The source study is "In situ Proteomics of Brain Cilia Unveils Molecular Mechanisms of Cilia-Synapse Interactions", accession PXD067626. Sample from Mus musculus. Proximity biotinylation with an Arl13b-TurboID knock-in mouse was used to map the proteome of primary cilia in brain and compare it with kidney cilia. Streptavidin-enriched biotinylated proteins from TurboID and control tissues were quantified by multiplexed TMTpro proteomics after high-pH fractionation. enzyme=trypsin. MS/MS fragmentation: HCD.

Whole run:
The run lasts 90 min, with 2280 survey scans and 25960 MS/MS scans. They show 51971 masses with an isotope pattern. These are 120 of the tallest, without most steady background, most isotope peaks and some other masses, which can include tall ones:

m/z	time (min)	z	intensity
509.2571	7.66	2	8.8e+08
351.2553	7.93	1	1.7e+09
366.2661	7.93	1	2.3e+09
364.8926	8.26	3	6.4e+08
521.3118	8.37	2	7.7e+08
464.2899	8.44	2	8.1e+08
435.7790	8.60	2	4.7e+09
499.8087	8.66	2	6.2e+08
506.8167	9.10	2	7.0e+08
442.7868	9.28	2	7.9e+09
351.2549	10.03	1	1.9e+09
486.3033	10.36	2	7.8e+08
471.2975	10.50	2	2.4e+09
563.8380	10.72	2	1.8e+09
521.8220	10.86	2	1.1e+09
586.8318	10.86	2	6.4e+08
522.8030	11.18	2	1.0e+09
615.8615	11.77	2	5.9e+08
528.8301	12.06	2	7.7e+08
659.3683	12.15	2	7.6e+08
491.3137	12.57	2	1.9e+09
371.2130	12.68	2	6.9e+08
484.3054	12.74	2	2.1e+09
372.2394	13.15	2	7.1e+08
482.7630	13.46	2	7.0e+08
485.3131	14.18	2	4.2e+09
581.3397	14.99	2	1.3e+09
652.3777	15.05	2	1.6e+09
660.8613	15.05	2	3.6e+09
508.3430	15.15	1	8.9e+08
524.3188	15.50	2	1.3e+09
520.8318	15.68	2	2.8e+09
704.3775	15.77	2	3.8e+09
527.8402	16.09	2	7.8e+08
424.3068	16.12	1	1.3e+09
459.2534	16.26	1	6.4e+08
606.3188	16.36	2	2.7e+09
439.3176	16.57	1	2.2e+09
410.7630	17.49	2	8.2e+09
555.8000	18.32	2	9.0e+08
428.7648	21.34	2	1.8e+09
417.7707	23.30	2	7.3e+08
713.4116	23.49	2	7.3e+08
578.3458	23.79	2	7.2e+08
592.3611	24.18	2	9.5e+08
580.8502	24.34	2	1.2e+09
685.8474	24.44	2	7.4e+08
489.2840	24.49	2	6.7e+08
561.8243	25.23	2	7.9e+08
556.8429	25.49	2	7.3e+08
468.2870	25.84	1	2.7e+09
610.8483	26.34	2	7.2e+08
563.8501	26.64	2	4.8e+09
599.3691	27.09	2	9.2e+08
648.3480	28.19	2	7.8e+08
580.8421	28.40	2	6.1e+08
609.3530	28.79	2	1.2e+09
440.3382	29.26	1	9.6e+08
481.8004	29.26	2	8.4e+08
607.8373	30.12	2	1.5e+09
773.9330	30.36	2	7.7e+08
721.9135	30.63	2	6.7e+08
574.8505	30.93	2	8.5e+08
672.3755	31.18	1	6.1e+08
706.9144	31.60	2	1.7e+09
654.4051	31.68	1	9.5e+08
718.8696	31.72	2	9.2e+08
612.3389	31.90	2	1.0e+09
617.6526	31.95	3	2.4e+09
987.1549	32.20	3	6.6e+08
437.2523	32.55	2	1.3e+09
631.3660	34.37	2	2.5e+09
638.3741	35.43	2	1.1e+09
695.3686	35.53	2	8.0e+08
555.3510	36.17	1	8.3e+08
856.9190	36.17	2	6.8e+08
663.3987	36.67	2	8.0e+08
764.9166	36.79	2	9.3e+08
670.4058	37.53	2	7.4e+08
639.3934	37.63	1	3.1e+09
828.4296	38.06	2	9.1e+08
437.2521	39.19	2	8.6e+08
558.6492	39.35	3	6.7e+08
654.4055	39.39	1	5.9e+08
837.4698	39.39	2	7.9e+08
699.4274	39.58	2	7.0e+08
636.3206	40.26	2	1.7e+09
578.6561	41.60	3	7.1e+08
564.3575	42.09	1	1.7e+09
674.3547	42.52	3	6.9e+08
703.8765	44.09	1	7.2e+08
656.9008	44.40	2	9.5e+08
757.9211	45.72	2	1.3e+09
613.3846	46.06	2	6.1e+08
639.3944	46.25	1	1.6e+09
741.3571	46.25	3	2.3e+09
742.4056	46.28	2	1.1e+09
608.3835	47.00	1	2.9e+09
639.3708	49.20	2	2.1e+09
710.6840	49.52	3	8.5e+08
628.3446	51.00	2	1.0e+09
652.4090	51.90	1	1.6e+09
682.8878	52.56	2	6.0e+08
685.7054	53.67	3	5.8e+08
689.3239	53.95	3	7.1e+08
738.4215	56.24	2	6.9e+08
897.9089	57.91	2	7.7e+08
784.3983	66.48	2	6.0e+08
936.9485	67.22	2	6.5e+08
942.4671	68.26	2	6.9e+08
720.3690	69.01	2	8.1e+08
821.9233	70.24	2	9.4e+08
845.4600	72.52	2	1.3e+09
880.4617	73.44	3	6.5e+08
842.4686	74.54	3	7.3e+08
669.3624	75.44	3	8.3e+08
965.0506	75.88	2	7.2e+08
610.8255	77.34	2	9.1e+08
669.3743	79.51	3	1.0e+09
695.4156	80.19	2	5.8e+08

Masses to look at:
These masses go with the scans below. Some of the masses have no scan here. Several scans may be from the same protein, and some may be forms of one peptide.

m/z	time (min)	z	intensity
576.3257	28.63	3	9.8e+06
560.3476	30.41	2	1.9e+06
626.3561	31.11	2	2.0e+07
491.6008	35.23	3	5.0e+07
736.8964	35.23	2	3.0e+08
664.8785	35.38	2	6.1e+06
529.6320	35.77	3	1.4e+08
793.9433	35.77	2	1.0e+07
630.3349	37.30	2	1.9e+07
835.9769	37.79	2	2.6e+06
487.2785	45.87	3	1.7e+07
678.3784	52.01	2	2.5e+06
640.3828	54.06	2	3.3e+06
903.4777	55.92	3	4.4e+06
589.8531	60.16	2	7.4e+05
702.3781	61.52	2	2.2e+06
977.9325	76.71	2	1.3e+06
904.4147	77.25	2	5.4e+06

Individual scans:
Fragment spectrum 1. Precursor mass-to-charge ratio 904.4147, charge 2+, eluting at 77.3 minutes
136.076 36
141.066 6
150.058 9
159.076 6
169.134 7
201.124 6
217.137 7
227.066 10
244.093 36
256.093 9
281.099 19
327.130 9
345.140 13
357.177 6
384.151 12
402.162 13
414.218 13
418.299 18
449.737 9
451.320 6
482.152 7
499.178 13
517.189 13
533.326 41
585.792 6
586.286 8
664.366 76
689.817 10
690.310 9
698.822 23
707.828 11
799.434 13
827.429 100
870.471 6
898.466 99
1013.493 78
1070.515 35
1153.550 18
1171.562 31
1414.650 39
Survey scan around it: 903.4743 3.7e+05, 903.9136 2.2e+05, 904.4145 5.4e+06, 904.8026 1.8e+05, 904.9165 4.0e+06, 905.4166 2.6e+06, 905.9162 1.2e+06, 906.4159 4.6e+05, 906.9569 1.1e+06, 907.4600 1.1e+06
Suggested sequence: [+304.2071]-IDMYADGTQDLMM
Certainty: confident
From: Glutathione S-transferase A4 (Gsta4, P24472)
Ions assigned: Y immonium = 136.076 | int. GT-H2O = 141.066 | y1 = 150.058 | int. GT = 159.076 | int. QD = 244.093 | y2 = 281.099 | int. TQD-H2O = 327.130 | int. TQD = 345.140 | int. QDL = 357.177 | int. DGTQ = 402.162 | b1 = 418.299 | b2 = 533.326 | b3 = 664.366 | a4 = 799.434 | b4 = 827.429 | a5 = 870.471 | b5 = 898.466 | b6 = 1013.493 | b7 = 1070.515 | b8-H2O = 1153.550 | b8 = 1171.562 | b10 = 1414.650

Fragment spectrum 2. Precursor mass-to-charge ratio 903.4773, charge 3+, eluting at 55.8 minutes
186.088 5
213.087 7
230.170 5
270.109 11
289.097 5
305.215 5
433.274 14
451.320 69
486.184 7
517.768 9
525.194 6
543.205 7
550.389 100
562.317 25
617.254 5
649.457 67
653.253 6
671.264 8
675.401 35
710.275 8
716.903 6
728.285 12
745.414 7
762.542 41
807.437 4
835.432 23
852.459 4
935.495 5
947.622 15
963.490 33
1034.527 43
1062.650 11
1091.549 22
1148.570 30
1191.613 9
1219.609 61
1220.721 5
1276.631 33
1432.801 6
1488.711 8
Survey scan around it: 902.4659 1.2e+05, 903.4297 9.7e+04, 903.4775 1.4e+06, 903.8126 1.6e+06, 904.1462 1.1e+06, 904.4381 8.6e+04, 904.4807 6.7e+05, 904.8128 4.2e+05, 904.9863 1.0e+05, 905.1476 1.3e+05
Suggested sequence: [+304.2071]-QELC[+57.0215]QAGGAGPDGTDGQLVVK[+304.2071]
Certainty: confident
From: Retinol dehydrogenase 14 (Rdh14, Q9ERI6)
Ions assigned: int. GQ = 186.088 | int. PD = 213.087 | int. GPD = 270.109 | int. C[+57.0215]Q = 289.097 | cleaved tag = 305.215 | b1 = 433.274 | y1 = 451.320 | int. PDGTD = 486.184 | int. PDGTDG = 543.205 | y2 = 550.389 | b2 = 562.317 | y3 = 649.457 | b3 = 675.401 | y11++ = 716.903 | y12++ = 745.414 | y4 = 762.542 | a4 = 807.437 | b4 = 835.432 | a5 = 935.495 | y6 = 947.622 | b5 = 963.490 | b6 = 1034.527 | y7 = 1062.650 | b7 = 1091.549 | b8 = 1148.570 | a9 = 1191.613 | b9 = 1219.609 | y9 = 1220.721 | b10 = 1276.631 | y11 = 1432.801 | b12 = 1488.711

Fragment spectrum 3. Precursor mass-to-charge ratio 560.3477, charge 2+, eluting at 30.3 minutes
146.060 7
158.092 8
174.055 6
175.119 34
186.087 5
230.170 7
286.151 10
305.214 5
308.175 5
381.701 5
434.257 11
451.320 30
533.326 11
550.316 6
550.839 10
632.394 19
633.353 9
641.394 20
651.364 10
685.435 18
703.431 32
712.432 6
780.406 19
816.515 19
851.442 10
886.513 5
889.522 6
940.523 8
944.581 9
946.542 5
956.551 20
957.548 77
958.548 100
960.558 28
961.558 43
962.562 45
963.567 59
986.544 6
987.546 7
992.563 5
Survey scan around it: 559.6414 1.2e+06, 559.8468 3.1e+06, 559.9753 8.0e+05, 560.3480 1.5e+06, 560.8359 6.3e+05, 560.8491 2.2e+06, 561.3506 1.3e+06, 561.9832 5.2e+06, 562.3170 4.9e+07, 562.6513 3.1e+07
Suggested sequence: [+304.2071]-EVVALQR as its M+1 isotope
Certainty: confident
From: DmX-like protein 1 (Dmxl1, Q6PNC0)
Ions assigned: y1-NH3 = 158.092 | y1 = 175.119 | y2-NH3 = 286.151 | cleaved tag = 305.214 | b1 = 434.257 | b2 = 533.326 | p-H2O++ = 550.839 | b3 = 632.394 | y6 = 685.435 | b4 = 703.431 | b5 = 816.515 | b6 = 944.581

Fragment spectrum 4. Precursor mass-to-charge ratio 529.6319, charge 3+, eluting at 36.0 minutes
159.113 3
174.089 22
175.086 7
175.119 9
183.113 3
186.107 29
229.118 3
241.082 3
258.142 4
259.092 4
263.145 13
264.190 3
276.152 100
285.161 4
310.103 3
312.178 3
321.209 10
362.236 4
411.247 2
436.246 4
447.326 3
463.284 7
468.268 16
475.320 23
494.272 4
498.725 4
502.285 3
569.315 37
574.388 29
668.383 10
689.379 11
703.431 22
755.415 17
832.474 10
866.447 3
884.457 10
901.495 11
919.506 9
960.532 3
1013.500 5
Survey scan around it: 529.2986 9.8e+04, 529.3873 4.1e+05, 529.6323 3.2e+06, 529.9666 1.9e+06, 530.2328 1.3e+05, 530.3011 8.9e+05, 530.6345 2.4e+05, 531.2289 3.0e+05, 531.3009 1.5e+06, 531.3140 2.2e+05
Suggested sequence: [+304.2071]-GIVEESVTGVHR
Certainty: confident
From: S-adenosylhomocysteine hydrolase-like protein 1 (Ahcyl1, Q80SW1) (or a close relative)
Ions assigned: y1 = 175.119 | int. VE = 229.118 | int. EE-H2O = 241.082 | int. EE = 259.092 | y5++ = 285.161 | y2 = 312.178 | b1 = 362.236 | y3 = 411.247 | a2 = 447.326 | y4 = 468.268 | b2 = 475.320 | y5 = 569.315 | b3 = 574.388 | y6 = 668.383 | b4 = 703.431 | y7 = 755.415 | b5 = 832.474 | y8-H2O = 866.447 | y8 = 884.457 | b6-H2O = 901.495 | b6 = 919.506 | y9 = 1013.500

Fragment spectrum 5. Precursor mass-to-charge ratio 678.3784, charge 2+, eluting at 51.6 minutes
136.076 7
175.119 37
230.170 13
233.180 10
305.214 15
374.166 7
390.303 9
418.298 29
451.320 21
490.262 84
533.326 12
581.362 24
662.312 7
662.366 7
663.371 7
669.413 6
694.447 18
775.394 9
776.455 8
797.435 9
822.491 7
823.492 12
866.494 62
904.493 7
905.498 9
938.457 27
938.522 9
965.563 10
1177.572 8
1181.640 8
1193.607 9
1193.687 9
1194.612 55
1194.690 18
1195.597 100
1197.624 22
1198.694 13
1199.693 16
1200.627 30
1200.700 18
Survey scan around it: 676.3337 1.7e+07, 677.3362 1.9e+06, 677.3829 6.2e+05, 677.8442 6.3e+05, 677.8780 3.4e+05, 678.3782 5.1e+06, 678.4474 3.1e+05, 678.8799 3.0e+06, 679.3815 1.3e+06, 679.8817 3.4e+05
Suggested sequence: [+304.2071]-LYLGDVSER
Certainty: confident
From: Coatomer subunit alpha (Copa, Q8CIE6)
Ions assigned: Y immonium = 136.076 | y1 = 175.119 | cleaved tag = 305.214 | y3-NH3 = 374.166 | a1 = 390.303 | b1 = 418.298 | y4 = 490.262 | b2 = 581.362 | y6 = 662.312 | b3 = 694.447 | y7 = 775.394 | b5 = 866.494 | y8 = 938.457 | b6 = 965.563 | b8 = 1181.640

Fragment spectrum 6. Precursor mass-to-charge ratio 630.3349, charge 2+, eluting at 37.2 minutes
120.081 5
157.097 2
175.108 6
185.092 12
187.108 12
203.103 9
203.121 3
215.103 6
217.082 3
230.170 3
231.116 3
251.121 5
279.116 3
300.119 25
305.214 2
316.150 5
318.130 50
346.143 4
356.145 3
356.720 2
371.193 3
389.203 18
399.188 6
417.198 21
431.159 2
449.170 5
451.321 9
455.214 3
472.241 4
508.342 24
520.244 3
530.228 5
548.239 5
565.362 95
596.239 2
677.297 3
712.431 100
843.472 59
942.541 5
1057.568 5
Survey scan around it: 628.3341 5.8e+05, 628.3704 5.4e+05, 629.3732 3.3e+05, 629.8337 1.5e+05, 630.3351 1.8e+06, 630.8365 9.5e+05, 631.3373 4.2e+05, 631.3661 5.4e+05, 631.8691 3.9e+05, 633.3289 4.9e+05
Suggested sequence: TTDVMFGGK[+304.2071]
Certainty: confident
From: S-adenosylhomocysteine hydrolase-like protein 1 (Ahcyl1, Q80SW1)
Ions assigned: F immonium = 120.081 | a2 = 175.108 | b2-H2O = 185.092 | int. DV-CO = 187.108 | b2 = 203.103 | int. VM-CO = 203.121 | int. DV = 215.103 | int. TD = 217.082 | int. VM = 231.116 | int. MF-CO = 251.121 | int. MF = 279.116 | b3-H2O = 300.119 | cleaved tag = 305.214 | int. TDV = 316.150 | b3 = 318.130 | int. DVM = 346.143 | y4++ = 356.720 | a4 = 389.203 | b4-H2O = 399.188 | b4 = 417.198 | y1 = 451.321 | y2 = 508.342 | a5 = 520.244 | b5-H2O = 530.228 | b5 = 548.239 | y3 = 565.362 | b6-H2O = 677.297 | y4 = 712.431 | y5 = 843.472 | y6 = 942.541 | y7 = 1057.568

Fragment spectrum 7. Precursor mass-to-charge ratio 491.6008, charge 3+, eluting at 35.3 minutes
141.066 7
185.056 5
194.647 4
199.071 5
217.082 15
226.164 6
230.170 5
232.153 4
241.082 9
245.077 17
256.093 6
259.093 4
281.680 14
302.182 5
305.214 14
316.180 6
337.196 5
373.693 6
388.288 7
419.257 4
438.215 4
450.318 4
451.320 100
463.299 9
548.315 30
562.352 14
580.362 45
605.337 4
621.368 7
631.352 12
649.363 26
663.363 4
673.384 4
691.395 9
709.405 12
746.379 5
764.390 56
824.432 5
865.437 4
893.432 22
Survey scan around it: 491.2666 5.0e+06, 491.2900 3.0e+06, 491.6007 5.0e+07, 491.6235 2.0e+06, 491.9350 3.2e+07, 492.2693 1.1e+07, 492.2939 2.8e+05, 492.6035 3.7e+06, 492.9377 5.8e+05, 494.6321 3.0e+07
Suggested sequence: [+304.2071]-WGTDEEK[+304.2071]
Certainty: probable
From: Annexin A5 (Anxa5, P48036)
Ions assigned: int. TD-H2O = 199.071 | int. TD = 217.082 | y1++ = 226.164 | int. EE-H2O = 241.082 | int. DE = 245.077 | int. EE = 259.093 | y2-H2O++ = 281.680 | cleaved tag = 305.214 | y1 = 451.320 | a1 = 463.299 | b2 = 548.315 | y2-H2O = 562.352 | y2 = 580.362 | a3 = 621.368 | b3-H2O = 631.352 | b3 = 649.363 | y3-H2O = 691.395 | y3 = 709.405 | b4-H2O = 746.379 | b4 = 764.390 | y4 = 824.432 | a5 = 865.437 | b5 = 893.432

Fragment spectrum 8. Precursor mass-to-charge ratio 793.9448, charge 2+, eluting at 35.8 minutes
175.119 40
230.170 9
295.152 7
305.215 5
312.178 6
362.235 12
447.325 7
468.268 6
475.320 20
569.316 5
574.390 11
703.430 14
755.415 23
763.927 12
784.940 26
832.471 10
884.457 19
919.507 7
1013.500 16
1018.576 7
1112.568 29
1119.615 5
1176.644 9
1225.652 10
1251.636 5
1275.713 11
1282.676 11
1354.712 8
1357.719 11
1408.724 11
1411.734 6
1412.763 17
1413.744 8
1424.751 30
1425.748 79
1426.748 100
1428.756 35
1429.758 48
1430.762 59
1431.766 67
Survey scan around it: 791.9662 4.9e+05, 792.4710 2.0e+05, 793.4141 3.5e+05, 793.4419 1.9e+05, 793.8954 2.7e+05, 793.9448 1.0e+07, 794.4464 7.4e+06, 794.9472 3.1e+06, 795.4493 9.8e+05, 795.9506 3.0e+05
The same neutral mass as scan 4, at another charge and at about the same time. Shared peaks include scan 4's b6, y1, y2, y4, y5, y7, y8 and y9.
Suggested sequence: [+304.2071]-GIVEESVTGVHR
Certainty: confident
From: S-adenosylhomocysteine hydrolase-like protein 1 (Ahcyl1, Q80SW1) (or a close relative)
Ions assigned: y1 = 175.119 | y2-NH3 = 295.152 | cleaved tag = 305.215 | y2 = 312.178 | b1 = 362.235 | a2 = 447.325 | y4 = 468.268 | b2 = 475.320 | y5 = 569.316 | b3 = 574.390 | b4 = 703.430 | y7 = 755.415 | p-H2O++ = 784.940 | b5 = 832.471 | y8 = 884.457 | b6 = 919.507 | y9 = 1013.500 | b7 = 1018.576 | y10 = 1112.568 | b8 = 1119.615 | b9 = 1176.644 | y11 = 1225.652 | b10 = 1275.713 | b11 = 1412.763

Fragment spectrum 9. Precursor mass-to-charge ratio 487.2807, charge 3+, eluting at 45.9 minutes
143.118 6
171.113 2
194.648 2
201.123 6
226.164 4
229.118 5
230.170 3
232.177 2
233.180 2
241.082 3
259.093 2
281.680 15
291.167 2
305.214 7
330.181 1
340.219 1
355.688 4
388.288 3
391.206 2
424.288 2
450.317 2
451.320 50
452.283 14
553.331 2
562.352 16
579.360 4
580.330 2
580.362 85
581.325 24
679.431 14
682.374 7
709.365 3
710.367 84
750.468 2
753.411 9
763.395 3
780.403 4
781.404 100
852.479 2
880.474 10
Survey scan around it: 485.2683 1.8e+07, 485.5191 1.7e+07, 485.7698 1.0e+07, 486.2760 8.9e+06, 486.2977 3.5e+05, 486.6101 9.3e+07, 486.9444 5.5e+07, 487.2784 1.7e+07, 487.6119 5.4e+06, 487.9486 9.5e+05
Suggested sequence: [+304.2071]-FEEAVEK[+304.2071]
Certainty: confident
From: Coatomer subunit alpha (Copa, Q8CIE6)
Ions assigned: int. AV-CO = 143.118 | int. AV = 171.113 | int. VE-CO = 201.123 | y1++ = 226.164 | int. VE = 229.118 | int. EE-H2O = 241.082 | int. EE = 259.093 | y2-H2O++ = 281.680 | cleaved tag = 305.214 | y3++ = 340.219 | a1 = 424.288 | y1 = 451.320 | b1 = 452.283 | a2 = 553.331 | y2-H2O = 562.352 | y2 = 580.362 | b2 = 581.325 | y3 = 679.431 | a3 = 682.374 | b3 = 710.367 | y4 = 750.468 | a4 = 753.411 | b4-H2O = 763.395 | b4 = 781.404 | a5 = 852.479 | b5 = 880.474

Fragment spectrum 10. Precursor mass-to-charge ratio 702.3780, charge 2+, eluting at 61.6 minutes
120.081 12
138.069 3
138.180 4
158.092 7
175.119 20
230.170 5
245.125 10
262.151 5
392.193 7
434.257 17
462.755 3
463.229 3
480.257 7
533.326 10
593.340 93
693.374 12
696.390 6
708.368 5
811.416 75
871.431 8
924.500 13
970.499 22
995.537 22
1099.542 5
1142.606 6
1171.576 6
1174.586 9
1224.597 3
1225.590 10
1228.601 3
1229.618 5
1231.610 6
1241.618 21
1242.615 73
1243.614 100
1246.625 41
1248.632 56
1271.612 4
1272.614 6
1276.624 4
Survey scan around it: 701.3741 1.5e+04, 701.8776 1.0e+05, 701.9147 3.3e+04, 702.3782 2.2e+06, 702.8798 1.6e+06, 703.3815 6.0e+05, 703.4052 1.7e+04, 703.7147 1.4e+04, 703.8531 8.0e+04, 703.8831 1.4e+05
Suggested sequence: [+304.2071]-EVYDIAFSR
Certainty: confident
From: DDB1- and CUL4-associated factor 7 (Dcaf7, P61963)
Ions assigned: F immonium = 120.081 | y1-NH3 = 158.092 | y1 = 175.119 | y2-NH3 = 245.125 | y2 = 262.151 | y3-NH3 = 392.193 | b1 = 434.257 | y4-NH3 = 463.229 | y4 = 480.257 | b2 = 533.326 | y5 = 593.340 | p-H2O++ = 693.374 | b3 = 696.390 | y6 = 708.368 | b4 = 811.416 | y7 = 871.431 | b5 = 924.500 | y8 = 970.499 | b6 = 995.537 | b7 = 1142.606

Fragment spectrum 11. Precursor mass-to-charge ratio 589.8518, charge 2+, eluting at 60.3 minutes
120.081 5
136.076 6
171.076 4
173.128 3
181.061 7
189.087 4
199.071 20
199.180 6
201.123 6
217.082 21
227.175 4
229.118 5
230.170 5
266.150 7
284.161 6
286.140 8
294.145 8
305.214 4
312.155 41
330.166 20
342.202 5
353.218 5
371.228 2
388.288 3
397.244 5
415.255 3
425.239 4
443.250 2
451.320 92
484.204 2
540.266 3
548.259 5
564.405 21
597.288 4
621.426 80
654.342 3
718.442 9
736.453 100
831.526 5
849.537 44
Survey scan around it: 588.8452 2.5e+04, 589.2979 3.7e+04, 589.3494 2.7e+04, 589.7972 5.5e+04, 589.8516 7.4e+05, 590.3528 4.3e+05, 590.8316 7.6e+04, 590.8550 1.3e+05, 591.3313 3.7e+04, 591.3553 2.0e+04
Suggested sequence: ESILDGLK[+304.2071]
Certainty: probable
Close rivals: ESLIDGIK[+304.2071] - unlikely
The I/L forms fit the peaks equally well.
From: S-adenosylhomocysteine hydrolase-like protein 1 (Ahcyl1, Q80SW1) (or a close relative)
Ions assigned for the leading candidate: int. SI-CO = 173.128 | a2 = 189.087 | b2-H2O = 199.071 | int. IL-CO = 199.180 | int. SI = 201.123 | b2 = 217.082 | int. IL = 227.175 | int. LD = 229.118 | int. LDG = 286.140 | cleaved tag = 305.214 | b3-H2O = 312.155 | b3 = 330.166 | int. ILD = 342.202 | a4 = 415.255 | b4-H2O = 425.239 | b4 = 443.250 | y1 = 451.320 | b5-H2O = 540.266 | y2 = 564.405 | b6-H2O = 597.288 | y3 = 621.426 | y4-H2O = 718.442 | y4 = 736.453 | y5-H2O = 831.526 | y5 = 849.537

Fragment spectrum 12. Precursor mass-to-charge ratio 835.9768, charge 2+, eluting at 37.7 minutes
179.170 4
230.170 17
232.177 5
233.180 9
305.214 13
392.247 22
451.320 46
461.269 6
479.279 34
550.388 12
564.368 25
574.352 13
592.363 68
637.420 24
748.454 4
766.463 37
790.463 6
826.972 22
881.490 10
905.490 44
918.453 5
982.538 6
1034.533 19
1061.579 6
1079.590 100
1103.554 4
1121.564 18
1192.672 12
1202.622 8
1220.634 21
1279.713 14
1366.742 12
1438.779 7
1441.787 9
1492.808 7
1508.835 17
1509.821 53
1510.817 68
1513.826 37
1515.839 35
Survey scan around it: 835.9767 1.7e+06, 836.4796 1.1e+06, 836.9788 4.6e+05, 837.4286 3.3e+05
Suggested sequence: [+304.2071]-SSLPTDESVK[+304.2071]
Certainty: confident
From: Protein sel-1 homolog 1 (Sel1l, Q9Z2G6)
Ions assigned: cleaved tag = 305.214 | b1 = 392.247 | y1 = 451.320 | b2-H2O = 461.269 | b2 = 479.279 | y2 = 550.388 | a3 = 564.368 | b3-H2O = 574.352 | b3 = 592.363 | y3 = 637.420 | y4-H2O = 748.454 | y4 = 766.463 | b5 = 790.463 | p-H2O++ = 826.972 | y5 = 881.490 | b6 = 905.490 | y6 = 982.538 | b7 = 1034.533 | y7-H2O = 1061.579 | y7 = 1079.590 | b8-H2O = 1103.554 | b8 = 1121.564 | y8 = 1192.672 | b9-H2O = 1202.622 | b9 = 1220.634 | y9 = 1279.713

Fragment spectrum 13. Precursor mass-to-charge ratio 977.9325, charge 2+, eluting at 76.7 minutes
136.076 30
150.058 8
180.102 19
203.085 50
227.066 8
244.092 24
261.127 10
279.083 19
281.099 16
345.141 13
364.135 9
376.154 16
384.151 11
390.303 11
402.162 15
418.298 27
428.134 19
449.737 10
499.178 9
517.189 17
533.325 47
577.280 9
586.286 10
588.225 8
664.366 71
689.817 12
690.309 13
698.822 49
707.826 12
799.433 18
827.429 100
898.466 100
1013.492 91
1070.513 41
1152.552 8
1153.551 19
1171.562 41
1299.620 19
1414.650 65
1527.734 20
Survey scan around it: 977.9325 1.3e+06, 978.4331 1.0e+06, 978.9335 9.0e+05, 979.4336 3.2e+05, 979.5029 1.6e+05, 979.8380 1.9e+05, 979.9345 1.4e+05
Against scan 1, this peptide measures about 147.04 Da heavier. Shared peaks include that scan's b4, b5, b6, b7, b8, b10, y1 and y2.
Suggested sequence: [+304.2071]-IDMYADGTQDLM[+15.9949]MM
Certainty: likely
Close rivals: [+304.2071]-IDMYADGTQDLMM[+15.9949]M - unlikely
The site of the modification is ambiguous.
From: Glutathione S-transferase A4 (Gsta4, P24472)
Ions assigned for the leading candidate: Y immonium = 136.076 | y1 = 150.058 | int. QD = 244.092 | int. LM[+15.9949] = 261.127 | int. M[+15.9949]M = 279.083 | y2 = 281.099 | int. TQD = 345.141 | y3-CH4SO = 364.135 | int. DLM[+15.9949] = 376.154 | a1 = 390.303 | int. DGTQ = 402.162 | b1 = 418.298 | y3 = 428.134 | b2 = 533.325 | b3 = 664.366 | a4 = 799.433 | b4 = 827.429 | b5 = 898.466 | b6 = 1013.492 | b7 = 1070.513 | b8-H2O = 1153.551 | b8 = 1171.562 | b9 = 1299.620 | b10 = 1414.650 | b11 = 1527.734

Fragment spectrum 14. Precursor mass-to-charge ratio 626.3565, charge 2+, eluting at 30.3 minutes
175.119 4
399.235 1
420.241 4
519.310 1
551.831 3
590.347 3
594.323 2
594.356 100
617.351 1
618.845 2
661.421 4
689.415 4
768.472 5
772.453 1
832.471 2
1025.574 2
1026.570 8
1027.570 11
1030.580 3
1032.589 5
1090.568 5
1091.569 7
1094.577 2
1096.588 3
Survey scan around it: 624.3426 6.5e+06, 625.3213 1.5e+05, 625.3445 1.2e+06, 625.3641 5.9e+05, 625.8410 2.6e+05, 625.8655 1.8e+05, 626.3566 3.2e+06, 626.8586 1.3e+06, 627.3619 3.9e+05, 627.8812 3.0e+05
Suggested sequence: [+304.2071]-DVAVM[+15.9949]QLR
Certainty: probable
From: Coatomer subunit alpha (Copa, Q8CIE6)
Ions assigned: y1 = 175.119 | y3-NH3 = 399.235 | b1 = 420.241 | b2 = 519.310 | b3 = 590.347 | p-CH4SO++ = 594.356 | p-H2O++ = 617.351 | a4 = 661.421 | b4 = 689.415 | y7-CH4SO = 768.472 | b5-CH4SO = 772.453 | y7 = 832.471

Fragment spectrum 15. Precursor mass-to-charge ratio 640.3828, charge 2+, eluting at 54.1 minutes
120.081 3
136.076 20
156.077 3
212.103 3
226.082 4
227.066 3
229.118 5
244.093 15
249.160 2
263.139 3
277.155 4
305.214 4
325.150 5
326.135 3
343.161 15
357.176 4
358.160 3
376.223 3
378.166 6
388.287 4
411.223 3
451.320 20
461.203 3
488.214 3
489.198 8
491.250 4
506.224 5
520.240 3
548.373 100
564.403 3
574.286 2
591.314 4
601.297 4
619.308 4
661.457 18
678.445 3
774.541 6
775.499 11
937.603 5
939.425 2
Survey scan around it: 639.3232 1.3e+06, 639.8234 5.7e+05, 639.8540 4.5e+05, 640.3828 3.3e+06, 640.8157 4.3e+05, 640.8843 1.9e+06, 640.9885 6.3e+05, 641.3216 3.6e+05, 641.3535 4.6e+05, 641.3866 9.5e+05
Suggested sequence: QDVYLLPK[+304.2071]
Certainty: confident
From: S-adenosylhomocysteine hydrolase-like protein 1 (Ahcyl1, Q80SW1) (or a close relative)
Ions assigned: Y immonium = 136.076 | b2-H2O = 226.082 | b2-NH3 = 227.066 | b2 = 244.093 | int. YL-CO = 249.160 | int. VY = 263.139 | int. YL = 277.155 | cleaved tag = 305.214 | b3-H2O = 325.150 | b3-NH3 = 326.135 | b3 = 343.161 | int. VYL = 376.223 | int. DVY = 378.166 | y1 = 451.320 | b4-H2O = 488.214 | b4-NH3 = 489.198 | int. DVYL = 491.250 | b4 = 506.224 | y2 = 548.373 | a5 = 591.314 | b5-H2O = 601.297 | b5 = 619.308 | y3 = 661.457 | y4 = 774.541 | y5 = 937.603

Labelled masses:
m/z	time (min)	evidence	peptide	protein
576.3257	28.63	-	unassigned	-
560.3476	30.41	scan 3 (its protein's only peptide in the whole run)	[+304.2071]-EVVALQR as its M+1 isotope	Dmxl1 (rests on one peptide)
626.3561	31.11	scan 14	[+304.2071]-DVAVM[+15.9949]QLR	Copa
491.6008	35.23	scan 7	[+304.2071]-WGTDEEK[+304.2071]	Anxa5
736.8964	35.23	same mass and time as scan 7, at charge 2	[+304.2071]-WGTDEEK[+304.2071]	Anxa5
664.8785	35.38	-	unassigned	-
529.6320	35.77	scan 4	[+304.2071]-GIVEESVTGVHR	Ahcyl1 (or a close relative)
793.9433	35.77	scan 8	[+304.2071]-GIVEESVTGVHR	Ahcyl1 (or a close relative)
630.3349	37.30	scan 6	TTDVMFGGK[+304.2071]	Ahcyl1
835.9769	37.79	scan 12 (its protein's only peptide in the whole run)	[+304.2071]-SSLPTDESVK[+304.2071]	Sel1l (rests on one peptide)
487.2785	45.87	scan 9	[+304.2071]-FEEAVEK[+304.2071]	Copa
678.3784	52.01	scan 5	[+304.2071]-LYLGDVSER	Copa
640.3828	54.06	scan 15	QDVYLLPK[+304.2071]	Ahcyl1 (or a close relative)
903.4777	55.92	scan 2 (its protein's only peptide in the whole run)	[+304.2071]-QELC[+57.0215]QAGGAGPDGTDGQLVVK[+304.2071]	Rdh14 (rests on one peptide)
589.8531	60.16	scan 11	ESILDGLK[+304.2071]	Ahcyl1 (or a close relative)
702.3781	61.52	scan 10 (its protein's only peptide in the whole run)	[+304.2071]-EVYDIAFSR	Dcaf7 (rests on one peptide)
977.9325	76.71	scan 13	[+304.2071]-IDMYADGTQDLM[+15.9949]MM (site uncertain)	Gsta4
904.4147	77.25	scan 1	[+304.2071]-IDMYADGTQDLMM	Gsta4

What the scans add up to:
- Scans 1 and 13: 2 peptides of Glutathione S-transferase A4 (Gsta4, P24472). These scans cover residues 92-105 of its 222 residues.
- Scans 4, 6, 8, 11 and 15: 4 peptides of S-adenosylhomocysteine hydrolase-like protein 1 (Ahcyl1, Q80SW1). These scans cover residues 250-261, 295-302, 304-312 and 479-486 of its 530 residues. 3 of the peptides could also come from a close relative.
- Scans 5, 9 and 14: 3 peptides of Coatomer subunit alpha (Copa, Q8CIE6). These scans cover residues 351-358, 737-745 and 1022-1028 of its 1224 residues.